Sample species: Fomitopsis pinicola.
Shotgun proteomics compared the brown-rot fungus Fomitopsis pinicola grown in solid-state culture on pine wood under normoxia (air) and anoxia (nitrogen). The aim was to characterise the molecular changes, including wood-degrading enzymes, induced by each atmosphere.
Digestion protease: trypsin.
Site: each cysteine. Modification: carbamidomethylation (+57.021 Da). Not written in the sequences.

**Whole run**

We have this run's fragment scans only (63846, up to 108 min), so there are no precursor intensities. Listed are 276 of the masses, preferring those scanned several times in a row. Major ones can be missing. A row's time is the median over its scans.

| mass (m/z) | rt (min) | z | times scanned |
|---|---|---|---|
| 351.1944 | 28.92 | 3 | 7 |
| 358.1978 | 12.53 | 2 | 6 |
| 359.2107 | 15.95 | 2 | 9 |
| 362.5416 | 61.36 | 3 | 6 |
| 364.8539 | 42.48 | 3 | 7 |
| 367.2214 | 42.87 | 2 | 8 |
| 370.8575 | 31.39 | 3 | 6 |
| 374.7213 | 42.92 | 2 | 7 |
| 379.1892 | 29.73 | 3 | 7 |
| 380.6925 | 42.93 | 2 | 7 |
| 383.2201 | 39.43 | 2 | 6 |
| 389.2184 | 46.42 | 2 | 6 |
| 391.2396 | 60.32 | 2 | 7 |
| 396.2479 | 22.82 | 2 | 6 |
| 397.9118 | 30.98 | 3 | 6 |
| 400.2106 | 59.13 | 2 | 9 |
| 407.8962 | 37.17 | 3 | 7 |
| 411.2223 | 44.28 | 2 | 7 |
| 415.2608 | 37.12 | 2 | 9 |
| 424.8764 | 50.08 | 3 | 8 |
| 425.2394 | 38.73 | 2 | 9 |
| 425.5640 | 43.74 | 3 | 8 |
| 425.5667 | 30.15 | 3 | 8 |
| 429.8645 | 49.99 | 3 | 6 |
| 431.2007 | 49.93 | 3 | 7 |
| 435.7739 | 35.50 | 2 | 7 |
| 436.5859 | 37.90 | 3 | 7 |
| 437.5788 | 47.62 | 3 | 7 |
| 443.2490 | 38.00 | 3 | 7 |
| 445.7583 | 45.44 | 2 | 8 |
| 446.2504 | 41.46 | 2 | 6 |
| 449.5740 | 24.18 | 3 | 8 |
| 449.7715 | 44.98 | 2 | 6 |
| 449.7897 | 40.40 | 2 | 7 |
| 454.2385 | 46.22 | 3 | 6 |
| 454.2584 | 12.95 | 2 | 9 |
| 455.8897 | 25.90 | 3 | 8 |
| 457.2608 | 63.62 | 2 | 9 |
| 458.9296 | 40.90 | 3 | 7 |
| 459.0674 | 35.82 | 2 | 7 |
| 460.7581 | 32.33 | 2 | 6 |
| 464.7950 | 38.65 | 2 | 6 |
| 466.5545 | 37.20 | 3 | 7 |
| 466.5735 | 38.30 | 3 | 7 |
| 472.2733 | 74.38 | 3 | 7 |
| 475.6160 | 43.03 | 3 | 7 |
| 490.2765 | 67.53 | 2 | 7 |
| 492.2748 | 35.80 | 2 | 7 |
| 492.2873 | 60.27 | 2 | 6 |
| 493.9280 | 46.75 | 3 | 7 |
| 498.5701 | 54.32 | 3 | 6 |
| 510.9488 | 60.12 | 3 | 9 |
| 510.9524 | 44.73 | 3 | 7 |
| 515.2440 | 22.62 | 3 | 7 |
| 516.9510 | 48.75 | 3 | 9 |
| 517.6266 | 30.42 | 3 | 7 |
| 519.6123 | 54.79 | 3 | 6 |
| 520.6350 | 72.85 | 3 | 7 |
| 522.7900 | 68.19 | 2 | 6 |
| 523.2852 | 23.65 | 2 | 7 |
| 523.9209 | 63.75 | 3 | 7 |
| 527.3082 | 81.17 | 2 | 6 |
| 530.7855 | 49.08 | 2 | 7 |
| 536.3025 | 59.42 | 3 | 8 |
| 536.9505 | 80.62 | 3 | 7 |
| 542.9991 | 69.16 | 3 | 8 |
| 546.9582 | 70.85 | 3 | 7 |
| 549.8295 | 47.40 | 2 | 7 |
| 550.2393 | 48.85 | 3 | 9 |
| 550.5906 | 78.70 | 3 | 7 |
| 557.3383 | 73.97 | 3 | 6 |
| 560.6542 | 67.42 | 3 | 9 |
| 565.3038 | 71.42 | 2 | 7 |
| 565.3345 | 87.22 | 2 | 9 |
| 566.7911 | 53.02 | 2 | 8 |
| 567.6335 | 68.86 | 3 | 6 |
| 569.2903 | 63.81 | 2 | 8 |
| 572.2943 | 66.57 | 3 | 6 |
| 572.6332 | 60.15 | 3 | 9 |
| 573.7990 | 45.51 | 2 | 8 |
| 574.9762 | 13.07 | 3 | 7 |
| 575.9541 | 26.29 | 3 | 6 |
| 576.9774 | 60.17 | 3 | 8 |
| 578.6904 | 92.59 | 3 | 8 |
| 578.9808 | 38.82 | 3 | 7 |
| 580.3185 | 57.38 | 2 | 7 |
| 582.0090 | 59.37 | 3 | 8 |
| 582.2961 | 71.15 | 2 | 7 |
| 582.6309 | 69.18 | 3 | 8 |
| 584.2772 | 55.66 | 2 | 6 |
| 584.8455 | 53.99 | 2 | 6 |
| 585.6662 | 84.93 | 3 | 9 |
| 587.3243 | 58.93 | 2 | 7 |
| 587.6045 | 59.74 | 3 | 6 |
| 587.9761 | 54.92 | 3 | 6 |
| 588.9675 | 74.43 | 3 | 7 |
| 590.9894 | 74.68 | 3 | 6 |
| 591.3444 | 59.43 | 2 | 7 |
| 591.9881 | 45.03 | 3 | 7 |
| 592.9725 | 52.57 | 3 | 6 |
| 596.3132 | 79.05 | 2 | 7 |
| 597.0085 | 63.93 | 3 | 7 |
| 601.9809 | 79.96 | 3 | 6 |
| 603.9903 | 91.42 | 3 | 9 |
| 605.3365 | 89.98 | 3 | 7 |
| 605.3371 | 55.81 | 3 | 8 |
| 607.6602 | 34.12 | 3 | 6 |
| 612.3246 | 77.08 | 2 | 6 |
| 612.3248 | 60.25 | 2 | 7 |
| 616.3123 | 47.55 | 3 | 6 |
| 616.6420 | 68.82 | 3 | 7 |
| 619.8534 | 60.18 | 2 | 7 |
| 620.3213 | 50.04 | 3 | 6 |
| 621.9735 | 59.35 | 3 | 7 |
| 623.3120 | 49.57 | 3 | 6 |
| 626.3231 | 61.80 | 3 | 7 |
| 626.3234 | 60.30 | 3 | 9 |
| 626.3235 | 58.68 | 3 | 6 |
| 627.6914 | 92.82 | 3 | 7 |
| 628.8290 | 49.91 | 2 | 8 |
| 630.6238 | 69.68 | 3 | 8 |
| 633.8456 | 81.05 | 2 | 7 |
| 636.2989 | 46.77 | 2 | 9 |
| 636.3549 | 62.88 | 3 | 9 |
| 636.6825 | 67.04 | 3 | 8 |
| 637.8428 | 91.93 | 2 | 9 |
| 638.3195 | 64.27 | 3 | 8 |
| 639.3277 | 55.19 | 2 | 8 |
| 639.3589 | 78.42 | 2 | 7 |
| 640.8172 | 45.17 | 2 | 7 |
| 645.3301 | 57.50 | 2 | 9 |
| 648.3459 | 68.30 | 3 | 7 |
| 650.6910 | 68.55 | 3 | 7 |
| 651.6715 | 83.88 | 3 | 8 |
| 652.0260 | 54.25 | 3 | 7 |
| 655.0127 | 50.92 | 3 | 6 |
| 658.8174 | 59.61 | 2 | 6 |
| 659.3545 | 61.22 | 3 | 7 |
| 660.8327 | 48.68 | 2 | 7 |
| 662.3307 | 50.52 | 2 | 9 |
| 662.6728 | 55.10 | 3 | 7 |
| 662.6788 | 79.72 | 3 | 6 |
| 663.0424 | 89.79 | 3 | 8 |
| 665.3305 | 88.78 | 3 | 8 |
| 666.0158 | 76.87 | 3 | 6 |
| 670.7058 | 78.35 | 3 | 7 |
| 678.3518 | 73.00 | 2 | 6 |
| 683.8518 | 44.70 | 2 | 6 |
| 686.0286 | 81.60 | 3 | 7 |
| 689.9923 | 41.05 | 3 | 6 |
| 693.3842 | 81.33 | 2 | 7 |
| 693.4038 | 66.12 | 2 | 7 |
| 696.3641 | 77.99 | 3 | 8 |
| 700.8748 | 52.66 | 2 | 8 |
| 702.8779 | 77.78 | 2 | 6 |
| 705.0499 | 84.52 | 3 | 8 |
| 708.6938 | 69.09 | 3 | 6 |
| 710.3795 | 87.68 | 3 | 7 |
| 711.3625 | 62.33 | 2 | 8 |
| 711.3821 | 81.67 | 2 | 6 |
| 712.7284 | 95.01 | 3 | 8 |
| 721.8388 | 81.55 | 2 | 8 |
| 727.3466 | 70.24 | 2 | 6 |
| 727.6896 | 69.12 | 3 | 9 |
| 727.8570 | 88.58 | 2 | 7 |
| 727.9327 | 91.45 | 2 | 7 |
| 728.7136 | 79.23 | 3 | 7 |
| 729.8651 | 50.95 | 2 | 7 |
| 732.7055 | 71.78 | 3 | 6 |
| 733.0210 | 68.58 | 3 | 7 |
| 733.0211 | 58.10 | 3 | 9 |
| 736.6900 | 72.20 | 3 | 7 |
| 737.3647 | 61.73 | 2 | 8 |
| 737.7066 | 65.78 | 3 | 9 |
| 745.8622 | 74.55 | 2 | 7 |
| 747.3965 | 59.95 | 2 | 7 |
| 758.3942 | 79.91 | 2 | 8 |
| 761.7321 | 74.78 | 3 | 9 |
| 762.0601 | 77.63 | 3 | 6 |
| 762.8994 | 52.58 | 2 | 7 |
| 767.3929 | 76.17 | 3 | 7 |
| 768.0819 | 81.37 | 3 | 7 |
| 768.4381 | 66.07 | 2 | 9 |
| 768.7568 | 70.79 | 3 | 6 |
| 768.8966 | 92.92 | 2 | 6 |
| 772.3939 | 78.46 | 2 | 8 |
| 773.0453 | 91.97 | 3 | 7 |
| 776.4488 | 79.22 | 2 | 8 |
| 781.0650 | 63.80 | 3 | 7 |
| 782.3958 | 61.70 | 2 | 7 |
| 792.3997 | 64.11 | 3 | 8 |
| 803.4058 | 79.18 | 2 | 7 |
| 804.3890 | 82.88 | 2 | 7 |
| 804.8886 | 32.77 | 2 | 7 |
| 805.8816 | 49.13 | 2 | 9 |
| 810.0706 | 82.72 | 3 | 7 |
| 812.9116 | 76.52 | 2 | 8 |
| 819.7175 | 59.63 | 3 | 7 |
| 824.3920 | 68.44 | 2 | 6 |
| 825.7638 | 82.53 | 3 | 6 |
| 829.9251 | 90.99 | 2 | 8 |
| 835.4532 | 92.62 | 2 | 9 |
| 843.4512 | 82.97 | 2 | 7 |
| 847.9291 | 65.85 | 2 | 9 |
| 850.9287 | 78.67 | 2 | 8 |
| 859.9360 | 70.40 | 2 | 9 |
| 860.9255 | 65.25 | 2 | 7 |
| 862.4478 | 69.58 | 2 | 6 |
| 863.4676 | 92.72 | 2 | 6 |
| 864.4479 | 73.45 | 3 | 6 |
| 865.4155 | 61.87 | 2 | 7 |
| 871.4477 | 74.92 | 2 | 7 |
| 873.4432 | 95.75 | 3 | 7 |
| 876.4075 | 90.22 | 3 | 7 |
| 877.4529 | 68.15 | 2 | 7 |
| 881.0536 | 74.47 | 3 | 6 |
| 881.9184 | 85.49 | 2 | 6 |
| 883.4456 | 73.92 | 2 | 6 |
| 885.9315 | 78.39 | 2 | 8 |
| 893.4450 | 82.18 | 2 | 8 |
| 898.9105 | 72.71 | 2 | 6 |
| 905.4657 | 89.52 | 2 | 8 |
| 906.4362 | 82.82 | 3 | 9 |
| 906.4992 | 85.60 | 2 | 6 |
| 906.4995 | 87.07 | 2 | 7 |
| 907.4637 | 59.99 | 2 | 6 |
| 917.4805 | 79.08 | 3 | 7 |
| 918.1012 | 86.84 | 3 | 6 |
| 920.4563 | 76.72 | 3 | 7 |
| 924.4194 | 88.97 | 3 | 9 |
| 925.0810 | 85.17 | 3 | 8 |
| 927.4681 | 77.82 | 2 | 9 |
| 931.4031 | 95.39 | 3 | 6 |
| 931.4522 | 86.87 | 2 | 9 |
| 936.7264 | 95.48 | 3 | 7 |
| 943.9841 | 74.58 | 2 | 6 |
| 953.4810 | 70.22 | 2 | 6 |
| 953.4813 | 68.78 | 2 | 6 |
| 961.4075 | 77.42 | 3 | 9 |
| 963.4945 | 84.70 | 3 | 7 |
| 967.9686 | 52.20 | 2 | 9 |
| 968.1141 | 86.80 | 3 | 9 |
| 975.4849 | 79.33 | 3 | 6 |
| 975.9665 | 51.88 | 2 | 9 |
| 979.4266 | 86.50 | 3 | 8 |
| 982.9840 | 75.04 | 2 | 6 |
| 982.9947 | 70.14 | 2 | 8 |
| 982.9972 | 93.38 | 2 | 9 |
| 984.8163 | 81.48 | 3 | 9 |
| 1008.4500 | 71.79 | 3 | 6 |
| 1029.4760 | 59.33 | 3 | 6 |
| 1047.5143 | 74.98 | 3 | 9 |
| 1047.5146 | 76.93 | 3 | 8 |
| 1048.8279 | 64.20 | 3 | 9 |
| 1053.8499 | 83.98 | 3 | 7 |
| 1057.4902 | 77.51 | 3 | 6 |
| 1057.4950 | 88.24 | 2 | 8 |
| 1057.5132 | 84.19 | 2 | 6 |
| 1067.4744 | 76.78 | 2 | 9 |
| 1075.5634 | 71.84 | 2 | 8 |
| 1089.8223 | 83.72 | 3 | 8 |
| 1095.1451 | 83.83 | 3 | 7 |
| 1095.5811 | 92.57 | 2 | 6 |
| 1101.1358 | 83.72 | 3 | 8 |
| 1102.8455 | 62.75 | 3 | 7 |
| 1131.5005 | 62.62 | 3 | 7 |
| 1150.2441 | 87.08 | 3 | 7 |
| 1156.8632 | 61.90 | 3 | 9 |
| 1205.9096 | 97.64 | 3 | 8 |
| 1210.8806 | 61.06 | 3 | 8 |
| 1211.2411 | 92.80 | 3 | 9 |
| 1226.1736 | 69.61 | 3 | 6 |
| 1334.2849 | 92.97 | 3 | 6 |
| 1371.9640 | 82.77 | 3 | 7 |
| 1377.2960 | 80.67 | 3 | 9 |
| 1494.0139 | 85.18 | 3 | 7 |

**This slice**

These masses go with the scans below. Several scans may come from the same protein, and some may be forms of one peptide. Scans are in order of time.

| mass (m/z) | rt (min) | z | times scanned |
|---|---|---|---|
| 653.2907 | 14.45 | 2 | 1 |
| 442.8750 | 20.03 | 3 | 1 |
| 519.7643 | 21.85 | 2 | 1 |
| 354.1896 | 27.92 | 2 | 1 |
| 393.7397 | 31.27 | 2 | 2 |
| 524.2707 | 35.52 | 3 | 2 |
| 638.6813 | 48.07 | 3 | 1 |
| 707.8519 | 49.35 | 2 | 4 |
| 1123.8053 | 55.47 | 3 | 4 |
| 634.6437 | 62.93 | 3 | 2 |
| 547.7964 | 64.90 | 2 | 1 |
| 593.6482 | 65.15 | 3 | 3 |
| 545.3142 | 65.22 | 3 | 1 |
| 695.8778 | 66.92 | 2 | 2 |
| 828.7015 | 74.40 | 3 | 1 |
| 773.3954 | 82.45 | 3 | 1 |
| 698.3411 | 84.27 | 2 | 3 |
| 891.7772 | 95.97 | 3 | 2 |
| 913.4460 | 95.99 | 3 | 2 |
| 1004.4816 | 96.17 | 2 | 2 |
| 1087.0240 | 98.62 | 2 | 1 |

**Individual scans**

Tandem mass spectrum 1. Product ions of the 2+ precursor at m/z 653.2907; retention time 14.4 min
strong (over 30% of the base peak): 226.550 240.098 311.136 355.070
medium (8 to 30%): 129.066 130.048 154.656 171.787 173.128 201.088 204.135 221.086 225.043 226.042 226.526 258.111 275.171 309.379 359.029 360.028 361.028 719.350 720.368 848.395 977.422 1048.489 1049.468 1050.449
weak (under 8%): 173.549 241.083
Putative peptide: EQAEEGCNIAGK (very high, 99%)
Fragment matches: 204.135 [y2 +GK], 275.171 [y3 +A], 719.350 [y7], 848.395 [y8 +E], 977.422 [y9 +E], 1048.489 [y10 +A], 258.111 [b2 +EQ], 240.098 [b2-H2O], 241.083 [b2-NH3], 311.136 [b3-H2O], 129.066 [int. AG], 201.088 [int. AE]

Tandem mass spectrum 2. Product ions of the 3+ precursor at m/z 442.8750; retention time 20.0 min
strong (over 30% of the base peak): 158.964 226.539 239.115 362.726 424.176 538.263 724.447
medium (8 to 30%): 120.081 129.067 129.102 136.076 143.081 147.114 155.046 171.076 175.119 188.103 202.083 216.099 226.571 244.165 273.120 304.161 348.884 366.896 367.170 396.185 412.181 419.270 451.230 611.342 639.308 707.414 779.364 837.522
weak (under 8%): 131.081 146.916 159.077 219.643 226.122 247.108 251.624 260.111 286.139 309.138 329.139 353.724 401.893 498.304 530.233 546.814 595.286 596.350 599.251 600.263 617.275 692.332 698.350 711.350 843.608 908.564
Putative peptide: THQYSATSFER (very high, 99%)
Fragment matches: 175.119 [y1 +R], 304.161 [y2 +E], 451.230 [y3 +F], 226.122 [y3^2+], 538.263 [y4 +S], 639.308 [y5 +T], 239.115 [b2 +TH], 367.170 [b3 +Q], 530.233 [b4 +Y], 617.275 [b5 +S], 309.138 [b5^2+], 692.332 [y6-H2O], 779.364 [y7-H2O], 599.251 [b5-H2O], 120.081 [immonium F], 136.076 [immonium Y]

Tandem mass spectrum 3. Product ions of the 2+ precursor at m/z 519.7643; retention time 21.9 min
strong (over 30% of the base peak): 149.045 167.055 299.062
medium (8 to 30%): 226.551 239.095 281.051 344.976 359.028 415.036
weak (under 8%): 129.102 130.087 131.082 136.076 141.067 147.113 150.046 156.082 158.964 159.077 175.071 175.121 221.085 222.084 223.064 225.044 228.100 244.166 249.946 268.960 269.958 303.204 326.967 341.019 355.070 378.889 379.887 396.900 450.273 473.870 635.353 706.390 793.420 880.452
Putative peptide: ASSVSVDAFR (high, 90%)
Fragment matches: 175.121 [y1 +R], 793.420 [y7], 880.452 [y8 +S], 159.077 [b2 +AS], 141.067 [b2-H2O], 228.100 [b3-H2O], 131.082 [a2]

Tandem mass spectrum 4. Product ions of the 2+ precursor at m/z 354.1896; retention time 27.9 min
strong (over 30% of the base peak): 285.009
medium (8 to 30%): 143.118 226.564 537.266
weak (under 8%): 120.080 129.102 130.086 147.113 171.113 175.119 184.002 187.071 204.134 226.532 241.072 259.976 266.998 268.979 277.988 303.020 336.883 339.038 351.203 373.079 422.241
Putative peptide: GIDAFGK (very high, 99%)
Fragment matches: 147.113 [y1 +K], 204.134 [y2 +G], 351.203 [y3 +F], 422.241 [y4 +A], 537.266 [y5 +D], 171.113 [b2 +GI], 129.102 [y1-H2O], 130.086 [y1-NH3], 143.118 [a2], 120.080 [immonium F]

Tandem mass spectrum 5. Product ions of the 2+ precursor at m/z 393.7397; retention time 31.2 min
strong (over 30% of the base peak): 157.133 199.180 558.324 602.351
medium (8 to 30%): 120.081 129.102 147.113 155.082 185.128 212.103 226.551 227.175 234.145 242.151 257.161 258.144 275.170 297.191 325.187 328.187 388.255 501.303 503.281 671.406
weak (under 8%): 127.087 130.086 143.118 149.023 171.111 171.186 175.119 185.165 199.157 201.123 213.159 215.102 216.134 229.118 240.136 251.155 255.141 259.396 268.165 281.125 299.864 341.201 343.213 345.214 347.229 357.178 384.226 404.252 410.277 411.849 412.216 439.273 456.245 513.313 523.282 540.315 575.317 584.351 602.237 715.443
Putative peptide: ALVDLQK (high, 95%)
Fragment matches: 147.113 [y1 +K], 275.170 [y2 +Q], 388.255 [y3 +L], 503.281 [y4 +D], 602.351 [y5 +V], 185.128 [b2 +AL], 129.102 [y1-H2O], 130.086 [y1-NH3], 257.161 [y2-H2O], 258.144 [y2-NH3], 157.133 [a2], 328.187 [int. LVD], 357.178 [int. DLQ], 456.245 [int. VDLQ]
Probably co-isolated: LLGPGLSK, charge 2, m/z 392.75; its peaks: 227.175 [b2], 234.145 [y2], 347.229 [y3], 404.252 [y4], 501.303 [y5], 558.324 [y6], 671.406 [y7]

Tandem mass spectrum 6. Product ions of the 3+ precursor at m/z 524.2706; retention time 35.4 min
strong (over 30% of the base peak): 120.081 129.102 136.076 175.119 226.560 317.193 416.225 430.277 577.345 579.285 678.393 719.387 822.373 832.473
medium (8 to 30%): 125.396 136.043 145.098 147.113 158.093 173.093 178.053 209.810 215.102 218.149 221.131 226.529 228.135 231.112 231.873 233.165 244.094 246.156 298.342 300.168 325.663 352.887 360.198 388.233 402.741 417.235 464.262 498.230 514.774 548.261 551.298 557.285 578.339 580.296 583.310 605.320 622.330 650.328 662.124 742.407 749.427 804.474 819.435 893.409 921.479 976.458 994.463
Putative peptide: RTSAYAGDATFIAAR (very high, 99%)
Fragment matches: 175.119 [y1 +R], 246.156 [y2 +A], 317.193 [y3 +A], 430.277 [y4 +I], 577.345 [y5 +F], 678.393 [y6 +T], 749.427 [y7 +A], 921.479 [y9 +GD], 416.225 [b4], 579.285 [b5 +Y], 650.328 [b6 +A], 325.663 [b6^2+], 822.373 [b8 +GD], 893.409 [b9 +A], 994.463 [b10 +T], 158.093 [y1-NH3], 300.168 [y3-NH3], 388.233 [a4], 622.330 [a6], 145.098 [int. AT-CO], 173.093 [int. AT], 244.094 [int. AGD], 120.081 [immonium F], 136.076 [immonium Y]

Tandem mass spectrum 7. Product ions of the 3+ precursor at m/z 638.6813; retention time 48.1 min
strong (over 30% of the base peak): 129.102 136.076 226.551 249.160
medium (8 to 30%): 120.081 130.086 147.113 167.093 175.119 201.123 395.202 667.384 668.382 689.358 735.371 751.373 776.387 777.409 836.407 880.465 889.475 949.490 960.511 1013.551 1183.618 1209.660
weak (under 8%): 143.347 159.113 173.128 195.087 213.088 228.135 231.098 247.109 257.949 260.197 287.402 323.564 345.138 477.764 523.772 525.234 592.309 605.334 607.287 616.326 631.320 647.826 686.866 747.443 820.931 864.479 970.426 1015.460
Putative peptide: LTSKGEPLQALSASNELR (high, 90%)
Fragment matches: 175.119 [y1 +R], 689.358 [y6], 776.387 [y7 +S], 889.475 [y8 +L], 960.511 [y9 +A], 616.326 [b6], 477.764 [b9^2+ +PLQ]

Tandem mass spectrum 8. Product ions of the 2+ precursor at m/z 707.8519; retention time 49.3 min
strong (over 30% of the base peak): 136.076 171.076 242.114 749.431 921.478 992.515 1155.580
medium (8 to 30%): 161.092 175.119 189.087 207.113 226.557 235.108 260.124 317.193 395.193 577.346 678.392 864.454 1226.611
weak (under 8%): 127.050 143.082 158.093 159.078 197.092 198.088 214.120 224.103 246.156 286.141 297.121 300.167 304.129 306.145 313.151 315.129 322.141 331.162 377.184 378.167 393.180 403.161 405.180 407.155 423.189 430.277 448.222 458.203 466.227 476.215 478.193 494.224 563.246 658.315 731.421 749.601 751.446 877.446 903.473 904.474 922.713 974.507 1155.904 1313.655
Against scan 6, this peptide measures about 156.10 Da lighter. Shared peaks include that scan's y1, y2, y3, y4, y5, y6, y7 and y9. Moved by the same mass: that scan's b4 to 260.124 (b3 here), b5 to 423.189 (b4 here), b6 to 494.224 (b5 here).
Putative peptide: TSAYAGDATFIAAR (very high, 99%)
Fragment matches: 175.119 [y1 +R], 246.156 [y2 +A], 317.193 [y3 +A], 430.277 [y4 +I], 577.346 [y5 +F], 678.392 [y6 +T], 749.431 [y7 +A], 864.454 [y8 +D], 921.478 [y9 +G], 992.515 [y10 +A], 1155.580 [y11 +Y], 1226.611 [y12 +A], 1313.655 [y13 +S], 189.087 [b2 +TS], 260.124 [b3 +A], 423.189 [b4 +Y], 494.224 [b5 +A], 158.093 [y1-NH3], 300.167 [y3-NH3], 731.421 [y7-H2O], 903.473 [y9-H2O], 974.507 [y10-H2O], 171.076 [b2-H2O], 242.114 [b3-H2O], 405.180 [b4-H2O], 476.215 [b5-H2O], 161.092 [a2], 395.193 [a4], 466.227 [a5], 143.082 [int. AA], 159.078 [int. SA], 207.113 [int. AY-CO], 235.108 [int. AY], 304.129 [int. SAY-H2O], 306.145 [int. AYA], 315.129 [int. AGDA], 322.141 [int. SAY], 393.180 [int. SAYA], 407.155 [int. YAGD], 136.076 [immonium Y]

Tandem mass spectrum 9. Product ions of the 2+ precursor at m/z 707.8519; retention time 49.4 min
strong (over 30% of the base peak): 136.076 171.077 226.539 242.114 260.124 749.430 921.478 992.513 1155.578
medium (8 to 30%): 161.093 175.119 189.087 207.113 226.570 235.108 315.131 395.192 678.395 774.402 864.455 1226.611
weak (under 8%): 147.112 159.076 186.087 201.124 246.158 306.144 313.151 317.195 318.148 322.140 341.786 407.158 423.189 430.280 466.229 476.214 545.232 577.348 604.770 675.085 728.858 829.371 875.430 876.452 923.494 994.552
The same precursor as scan 8 and at about the same time. Shared peaks include scan 8's y5, y6, y7, y8, y9, y10, y11 and y12.
Putative peptide: TSAYAGDATFIAAR (very high, 99%)
Fragment matches: 175.119 [y1 +R], 246.158 [y2 +A], 317.195 [y3 +A], 430.280 [y4 +I], 577.348 [y5 +F], 678.395 [y6 +T], 749.430 [y7 +A], 864.455 [y8 +D], 921.478 [y9 +G], 992.513 [y10 +A], 1155.578 [y11 +Y], 1226.611 [y12 +A], 189.087 [b2 +TS], 260.124 [b3 +A], 423.189 [b4 +Y], 171.077 [b2-H2O], 242.114 [b3-H2O], 476.214 [b5-H2O], 161.093 [a2], 395.192 [a4], 159.076 [int. SA], 207.113 [int. AY-CO], 235.108 [int. AY], 306.144 [int. AYA], 315.131 [int. AGDA], 322.140 [int. SAY], 407.158 [int. YAGD], 136.076 [immonium Y]

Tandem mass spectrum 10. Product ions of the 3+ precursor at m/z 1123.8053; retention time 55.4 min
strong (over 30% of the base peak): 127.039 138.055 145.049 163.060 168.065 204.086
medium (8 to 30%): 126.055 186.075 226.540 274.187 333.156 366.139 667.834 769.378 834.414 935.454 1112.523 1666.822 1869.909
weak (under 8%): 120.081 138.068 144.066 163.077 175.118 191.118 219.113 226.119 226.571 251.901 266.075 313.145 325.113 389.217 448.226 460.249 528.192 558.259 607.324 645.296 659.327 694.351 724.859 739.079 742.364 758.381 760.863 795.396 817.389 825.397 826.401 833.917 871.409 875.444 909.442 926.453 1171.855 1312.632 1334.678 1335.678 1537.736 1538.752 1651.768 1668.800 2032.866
Putative peptide: FANPQSLN(HexNAc2Hex8)TSFADVR (high, 90%)
Fragment matches: 175.118 [y1 +R], 274.187 [y2 +V], 389.217 [y3 +D], 460.249 [y4 +A], 607.324 [y5 +F], 694.351 [y6 +S], 795.396 [y7 +T], 909.442 [y8 +N], 1334.678 [y12], 667.834 [y12^2+], 724.859 [y13^2+ +N], 219.113 [b2 +FA], 333.156 [b3 +N], 558.259 [b5 +PQ], 645.296 [b6 +S], 758.381 [b7 +L], 659.327 [y12-NH3^2+], 191.118 [a2], 138.055 [HexNAc fragment], 144.066 [HexNAc fragment], 168.065 [HexNAc-2H2O], 186.075 [HexNAc-H2O], 204.086 [HexNAc], 366.139 [HexHexNAc], 528.192 [Hex2HexNAc], 833.917 [Y0^2+], 935.454 [Y1^2+], 1666.822 [Y0], 1869.909 [Y1], 226.119 [int. PQ], 120.081 [immonium F], 834.414 [Y0^2+ isotope], 1335.678 [y12 isotope]

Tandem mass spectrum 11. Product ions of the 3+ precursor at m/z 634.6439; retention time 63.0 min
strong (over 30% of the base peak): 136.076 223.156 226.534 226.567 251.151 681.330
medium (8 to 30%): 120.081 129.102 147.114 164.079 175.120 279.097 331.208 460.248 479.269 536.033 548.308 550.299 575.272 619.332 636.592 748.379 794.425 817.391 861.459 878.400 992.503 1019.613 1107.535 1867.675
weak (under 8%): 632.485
Putative peptide: HLDLAMIYQNQDEVGR (very high, 99%)
Fragment matches: 175.120 [y1 +R], 331.208 [y3 +VG], 460.248 [y4 +E], 575.272 [y5 +D], 817.391 [y7 +NQ], 251.151 [b2 +HL], 479.269 [b4 +DL], 550.299 [b5 +A], 681.330 [b6 +M], 794.425 [b7 +I], 223.156 [a2], 136.076 [immonium Y]

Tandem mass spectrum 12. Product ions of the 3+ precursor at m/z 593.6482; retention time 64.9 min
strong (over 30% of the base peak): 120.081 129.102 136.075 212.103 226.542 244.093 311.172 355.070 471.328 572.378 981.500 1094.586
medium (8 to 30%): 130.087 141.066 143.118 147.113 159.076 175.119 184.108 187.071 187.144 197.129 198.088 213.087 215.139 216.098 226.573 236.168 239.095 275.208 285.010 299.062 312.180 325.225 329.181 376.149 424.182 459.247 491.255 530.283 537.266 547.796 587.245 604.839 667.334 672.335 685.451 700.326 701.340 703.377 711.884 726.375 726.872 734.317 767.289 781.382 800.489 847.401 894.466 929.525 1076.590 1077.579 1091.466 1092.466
Putative peptide: ADGINTILSLNHAFHR (very high, 99%)
Fragment matches: 175.119 [y1 +R], 312.180 [y2 +H], 459.247 [y3 +F], 530.283 [y4 +A], 667.334 [y5 +H], 781.382 [y6 +N], 894.466 [y7 +L], 981.500 [y8 +S], 491.255 [y8^2+], 1094.586 [y9 +L], 547.796 [y9^2+], 711.884 [y12^2+ +NTI], 187.071 [b2 +AD], 244.093 [b3 +G], 703.377 [y12-NH3^2+], 159.076 [a2], 216.098 [a3], 311.172 [int. INT-H2O], 329.181 [int. INT], 120.081 [immonium F]

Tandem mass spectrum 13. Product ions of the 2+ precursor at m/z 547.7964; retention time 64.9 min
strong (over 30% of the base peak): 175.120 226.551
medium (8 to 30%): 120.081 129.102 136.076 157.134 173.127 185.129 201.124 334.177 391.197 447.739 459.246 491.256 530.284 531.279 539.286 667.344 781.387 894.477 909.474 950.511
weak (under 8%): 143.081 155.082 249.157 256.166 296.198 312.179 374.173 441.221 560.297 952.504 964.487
Against scan 12, the neutral mass is about 684.34 Da lighter. The peaks in common include scan 12's y1, y2, y3, y4, y5, y6, y7 and y8^2+.
Putative peptide: LSLNHAFHR (very high, 99%)
Fragment matches: 175.120 [y1 +R], 312.179 [y2 +H], 459.246 [y3 +F], 530.284 [y4 +A], 667.344 [y5 +H], 334.177 [y5^2+], 781.387 [y6 +N], 391.197 [y6^2+], 894.477 [y7 +L], 447.739 [y7^2+], 491.256 [y8^2+ +S], 201.124 [b2 +LS], 296.198 [b3-H2O], 173.127 [a2], 539.286 [p-NH3^2+], 120.081 [immonium F]

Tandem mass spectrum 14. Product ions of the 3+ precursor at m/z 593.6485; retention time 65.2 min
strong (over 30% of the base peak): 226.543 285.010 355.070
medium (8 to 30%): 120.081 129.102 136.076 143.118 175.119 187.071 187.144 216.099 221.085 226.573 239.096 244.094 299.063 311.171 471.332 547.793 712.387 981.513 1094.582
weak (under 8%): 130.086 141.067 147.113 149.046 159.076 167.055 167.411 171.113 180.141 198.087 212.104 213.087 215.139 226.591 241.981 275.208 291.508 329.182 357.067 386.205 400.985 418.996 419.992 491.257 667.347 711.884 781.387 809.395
Same precursor as scan 12 and at about the same time. The peaks in common include that scan's y1, y5, y6, y8, y8^2+, y9, y9^2+ and y12^2+.
Putative peptide: ADGINTILSLNHAFHR (very high, 99%)
Fragment matches: 175.119 [y1 +R], 667.347 [y5], 781.387 [y6 +N], 981.513 [y8 +SL], 491.257 [y8^2+], 1094.582 [y9 +L], 547.793 [y9^2+], 711.884 [y12^2+ +NTI], 187.071 [b2 +AD], 244.094 [b3 +G], 159.076 [a2], 216.099 [a3], 311.171 [int. INT-H2O], 329.182 [int. INT], 386.205 [int. GINT], 120.081 [immonium F], 712.387 [y12^2+ isotope]

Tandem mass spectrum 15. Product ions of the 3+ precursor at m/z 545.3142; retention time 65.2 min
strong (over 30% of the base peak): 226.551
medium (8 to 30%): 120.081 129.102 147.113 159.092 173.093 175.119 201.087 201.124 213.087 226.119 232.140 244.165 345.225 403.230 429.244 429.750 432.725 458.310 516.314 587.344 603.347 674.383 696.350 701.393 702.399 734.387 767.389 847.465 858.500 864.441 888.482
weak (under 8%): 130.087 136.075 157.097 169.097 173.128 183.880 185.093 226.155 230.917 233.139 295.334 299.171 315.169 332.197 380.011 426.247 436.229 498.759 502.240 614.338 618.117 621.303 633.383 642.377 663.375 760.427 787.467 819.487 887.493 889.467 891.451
Putative peptide: SPEAHVLLLASIANAK (very high, 99%)
Fragment matches: 147.113 [y1 +K], 332.197 [y3 +NA], 403.230 [y4 +A], 516.314 [y5 +I], 603.347 [y6 +S], 674.383 [y7 +A], 787.467 [y8 +L], 185.093 [b2 +SP], 621.303 [b6], 734.387 [b7 +L], 847.465 [b8 +L], 129.102 [y1-H2O], 130.087 [y1-NH3], 201.124 [y2-NH3], 315.169 [y3-NH3], 157.097 [a2], 299.171 [int. IAN]

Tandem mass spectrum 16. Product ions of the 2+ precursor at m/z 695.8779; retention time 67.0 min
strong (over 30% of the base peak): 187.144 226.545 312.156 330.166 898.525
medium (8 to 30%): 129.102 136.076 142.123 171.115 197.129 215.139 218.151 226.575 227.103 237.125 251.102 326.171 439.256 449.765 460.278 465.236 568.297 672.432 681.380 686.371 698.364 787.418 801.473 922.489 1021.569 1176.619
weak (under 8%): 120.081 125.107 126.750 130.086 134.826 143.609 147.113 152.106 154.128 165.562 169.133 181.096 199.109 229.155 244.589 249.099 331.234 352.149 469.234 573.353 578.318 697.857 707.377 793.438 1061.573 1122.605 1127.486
Putative peptide: LTDYPEVIEIAK (very high, 99%)
Fragment matches: 147.113 [y1 +K], 218.151 [y2 +A], 331.234 [y3 +I], 460.278 [y4 +E], 573.353 [y5 +I], 672.432 [y6 +V], 801.473 [y7 +E], 898.525 [y8 +P], 449.765 [y8^2+], 1176.619 [y10 +DY], 215.139 [b2 +LT], 330.166 [b3 +D], 129.102 [y1-H2O], 130.086 [y1-NH3], 197.129 [b2-H2O], 312.156 [b3-H2O], 187.144 [a2], 199.109 [int. PE-CO], 227.103 [int. PE], 326.171 [int. PEV], 439.256 [int. PEVI], 568.297 [int. PEVIE], 681.380 [int. PEVIEI], 136.076 [immonium Y]

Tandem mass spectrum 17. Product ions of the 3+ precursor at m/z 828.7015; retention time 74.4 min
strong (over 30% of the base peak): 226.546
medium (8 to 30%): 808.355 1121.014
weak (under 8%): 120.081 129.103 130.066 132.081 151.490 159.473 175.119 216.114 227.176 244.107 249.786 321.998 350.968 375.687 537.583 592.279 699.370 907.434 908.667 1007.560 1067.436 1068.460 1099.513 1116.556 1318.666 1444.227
Putative peptide: GWSFNRPDSIEQCVSEGWSDK (high, 90%)
Fragment matches: 592.279 [y5], 808.355 [y7 +SE], 1067.436 [y9 +CV], 1121.014 [y19^2+], 244.107 [b2 +GW], 1068.460 [b18^2+], 129.103 [y1-H2O], 216.114 [a2], 120.081 [immonium F]

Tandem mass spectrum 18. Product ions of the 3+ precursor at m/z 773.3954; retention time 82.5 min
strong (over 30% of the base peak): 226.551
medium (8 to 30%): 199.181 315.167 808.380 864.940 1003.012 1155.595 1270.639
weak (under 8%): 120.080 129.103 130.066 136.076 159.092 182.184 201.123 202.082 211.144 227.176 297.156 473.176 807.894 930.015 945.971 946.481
Putative peptide: NSLLYLACIDPAKDLTPEER (high, 90%)
Fragment matches: 1155.595 [y10], 1270.639 [y11 +D], 807.894 [y14^2+ +ACI], 945.971 [y16^2+ +YL], 202.082 [b2 +NS], 315.167 [b3 +L], 297.156 [b3-H2O], 136.076 [immonium Y], 946.481 [y16^2+ isotope]

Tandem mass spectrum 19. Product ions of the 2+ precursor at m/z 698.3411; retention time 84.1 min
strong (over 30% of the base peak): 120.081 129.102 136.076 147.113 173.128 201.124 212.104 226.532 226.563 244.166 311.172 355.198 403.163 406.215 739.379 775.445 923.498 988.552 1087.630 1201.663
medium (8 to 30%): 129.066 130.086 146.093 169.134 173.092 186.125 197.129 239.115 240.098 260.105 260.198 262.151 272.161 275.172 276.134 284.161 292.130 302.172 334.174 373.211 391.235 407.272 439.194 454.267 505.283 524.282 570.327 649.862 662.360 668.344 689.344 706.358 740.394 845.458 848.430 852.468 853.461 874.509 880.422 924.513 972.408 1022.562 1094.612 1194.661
Putative peptide: QQYMFQYFLK (very high, 99%)
Fragment matches: 147.113 [y1 +K], 260.198 [y2 +L], 570.327 [y4 +YF], 845.458 [y6 +FQ], 129.102 [y1-H2O], 130.086 [y1-NH3], 239.115 [b2-H2O], 240.098 [b2-NH3], 403.163 [b3-NH3], 689.344 [p-H2O^2+], 120.081 [immonium F], 136.076 [immonium Y]
Probably co-isolated: SITAVAIAYVMQK, charge 2, m/z 697.89; its peaks: 201.124 [b2], 275.172 [y2], 302.172 [b3], 373.211 [b4], 406.215 [y3], 505.283 [y4], 668.344 [y5], 739.379 [y6], 852.468 [y7], 1194.661 [y11]

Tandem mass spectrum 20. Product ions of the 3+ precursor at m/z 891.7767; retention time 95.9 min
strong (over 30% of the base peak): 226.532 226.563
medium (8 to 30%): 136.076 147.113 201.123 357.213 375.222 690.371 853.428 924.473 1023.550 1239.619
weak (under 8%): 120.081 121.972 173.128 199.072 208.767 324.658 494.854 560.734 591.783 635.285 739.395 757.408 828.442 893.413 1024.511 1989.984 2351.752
Putative peptide: SLVGIASEIQGTDYSEVAYESVLDK (high, 90%)
Fragment matches: 147.113 [y1 +K], 375.222 [y3 +LD], 690.371 [y6 +ESV], 853.428 [y7 +Y], 924.473 [y8 +A], 1023.550 [y9 +V], 1239.619 [y11 +SE], 201.123 [b2 +SL], 357.213 [b4 +VG], 757.408 [b8], 893.413 [y16-H2O^2+], 739.395 [b8-H2O], 173.128 [a2], 136.076 [immonium Y]

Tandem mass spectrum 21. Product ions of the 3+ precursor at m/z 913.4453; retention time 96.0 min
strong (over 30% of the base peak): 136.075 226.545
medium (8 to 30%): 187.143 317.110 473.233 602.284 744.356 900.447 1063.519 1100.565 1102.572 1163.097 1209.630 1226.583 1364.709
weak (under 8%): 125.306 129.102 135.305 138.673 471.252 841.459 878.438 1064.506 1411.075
Putative peptide: ILDELTGVDNSVNAAYYGVAAEYYK (high, 90%)
Fragment matches: 473.233 [y3 +YYK], 602.284 [y4 +E], 744.356 [y6 +AA], 900.447 [y8 +GV], 1063.519 [y9 +Y], 1226.583 [y10 +Y], 471.252 [b4], 841.459 [b8], 129.102 [y1-H2O], 317.110 [int. DNS], 136.075 [immonium Y]

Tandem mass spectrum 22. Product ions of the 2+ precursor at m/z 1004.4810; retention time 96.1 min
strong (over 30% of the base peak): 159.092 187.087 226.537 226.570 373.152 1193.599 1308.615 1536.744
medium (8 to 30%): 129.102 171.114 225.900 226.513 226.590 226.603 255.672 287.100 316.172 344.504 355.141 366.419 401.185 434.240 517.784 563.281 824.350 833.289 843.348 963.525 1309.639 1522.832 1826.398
Putative peptide: EGWVDLDTETSLVETWK (high, 90%)
Fragment matches: 434.240 [y3 +TWK], 563.281 [y4 +E], 963.525 [y8], 1193.599 [y10 +TE], 1308.615 [y11 +D], 1536.744 [y13 +DL], 373.152 [b3 +EGW], 129.102 [y1-H2O], 316.172 [y2-NH3], 355.141 [b3-H2O], 401.185 [int. WVD], 159.092 [immonium W]

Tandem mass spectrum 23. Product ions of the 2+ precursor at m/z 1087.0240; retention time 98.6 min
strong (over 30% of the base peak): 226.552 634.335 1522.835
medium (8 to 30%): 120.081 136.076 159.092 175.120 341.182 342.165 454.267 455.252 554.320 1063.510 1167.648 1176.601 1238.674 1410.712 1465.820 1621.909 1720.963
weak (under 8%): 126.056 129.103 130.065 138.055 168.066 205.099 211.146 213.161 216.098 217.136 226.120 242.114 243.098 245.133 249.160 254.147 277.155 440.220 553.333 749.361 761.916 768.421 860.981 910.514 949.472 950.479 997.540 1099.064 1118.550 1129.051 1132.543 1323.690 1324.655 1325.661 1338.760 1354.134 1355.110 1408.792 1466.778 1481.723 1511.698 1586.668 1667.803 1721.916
Putative peptide: LMSSSWASFINSLDPNTFR (very high, 99%)
Fragment matches: 175.120 [y1 +R], 634.335 [y5], 749.361 [y6 +D], 949.472 [y8 +SL], 1063.510 [y9 +N], 1176.601 [y10 +I], 1323.690 [y11 +F], 1410.712 [y12 +S], 1481.723 [y13 +A], 1667.803 [y14 +W], 245.133 [b2 +LM], 217.136 [a2], 120.081 [immonium F], 159.092 [immonium W], 950.479 [y8 isotope]

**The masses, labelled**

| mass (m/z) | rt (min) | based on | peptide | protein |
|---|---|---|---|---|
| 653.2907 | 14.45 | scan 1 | EQAEEGCNIAGK | DUF1692-domain-containing protein (S8F7A8) |
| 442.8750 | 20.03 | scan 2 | THQYSATSFER | DUF1692-domain-containing protein (S8F7A8) |
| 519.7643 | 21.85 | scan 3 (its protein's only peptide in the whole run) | ASSVSVDAFR | Cation/H+ exchanger transmembrane domain-containing protein (A0A165ML82) (rests on one peptide) |
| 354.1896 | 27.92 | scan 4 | GIDAFGK | DUF1692-domain-containing protein (S8F7A8) |
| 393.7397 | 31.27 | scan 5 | ALVDLQK | NADP-dependent oxidoreductase domain-containing protein (S8FMI1) |
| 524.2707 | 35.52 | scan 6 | RTSAYAGDATFIAAR | Carboxylic ester hydrolase (S8FIV2) |
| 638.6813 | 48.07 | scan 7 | LTSKGEPLQALSASNELR | DUF1692-domain-containing protein (S8F7A8) |
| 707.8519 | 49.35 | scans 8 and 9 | TSAYAGDATFIAAR | Carboxylic ester hydrolase (S8FIV2) |
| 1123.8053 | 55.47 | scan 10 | FANPQSLN(HexNAc2Hex8)TSFADVR | Carboxylic ester hydrolase (S8FIV2) |
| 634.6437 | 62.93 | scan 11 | HLDLAMIYQNQDEVGR | NADP-dependent oxidoreductase domain-containing protein (S8FMI1) |
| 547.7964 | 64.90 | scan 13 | LSLNHAFHR | Carboxylic ester hydrolase (S8FIV2) |
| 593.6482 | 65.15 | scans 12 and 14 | ADGINTILSLNHAFHR | Carboxylic ester hydrolase (S8FIV2) |
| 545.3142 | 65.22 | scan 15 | SPEAHVLLLASIANAK | PCI domain-containing protein (S8E7H9) |
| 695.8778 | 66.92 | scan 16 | LTDYPEVIEIAK | NADP-dependent oxidoreductase domain-containing protein (S8FMI1) |
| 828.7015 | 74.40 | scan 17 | GWSFNRPDSIEQCVSEGWSDK | DUF1692-domain-containing protein (S8F7A8) |
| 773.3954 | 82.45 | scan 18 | NSLLYLACIDPAKDLTPEER | PCI domain-containing protein (S8E7H9) |
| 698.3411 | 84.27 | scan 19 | QQYMFQYFLK | DUF1692-domain-containing protein (S8F7A8) |
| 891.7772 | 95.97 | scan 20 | SLVGIASEIQGTDYSEVAYESVLDK | Cofilin (S8DWI5) |
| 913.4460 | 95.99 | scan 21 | ILDELTGVDNSVNAAYYGVAAEYYK | PCI domain-containing protein (S8E7H9) |
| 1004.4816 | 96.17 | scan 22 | EGWVDLDTETSLVETWK | NADP-dependent oxidoreductase domain-containing protein (S8FMI1) |
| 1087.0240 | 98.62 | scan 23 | LMSSSWASFINSLDPNTFR | Carboxylic ester hydrolase (S8FIV2) |

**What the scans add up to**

- Scans 1, 2, 4, 7, 17 and 19: 6 peptides of DUF1692-domain-containing protein (FOMPIDRAFT_1025000, S8F7A8, Fomitopsis schrenkii). These scans cover residues 12-18, 111-128, 171-191, 194-205, 289-298 and 314-324 of its 419 residues.
- Scans 5, 11, 16 and 22: 4 peptides of NADP-dependent oxidoreductase domain-containing protein (FOMPIDRAFT_1022863, S8FMI1, Fomitopsis schrenkii). These scans cover residues 44-59, 133-156 and 227-238 of its 326 residues.
- Scans 6, 8, 9, 10, 12, 13, 14 and 23: 6 peptides of Carboxylic ester hydrolase (FOMPIDRAFT_1126992, S8FIV2, Fomitopsis schrenkii). These scans cover residues 71-85, 415-429, 499-517 and 556-571 of its 571 residues.
- Scans 15, 18 and 21: 3 peptides of PCI domain-containing protein (FOMPIDRAFT_1147641, S8E7H9, Fomitopsis schrenkii). These scans cover residues 121-136, 155-179 and 190-209 of its 391 residues.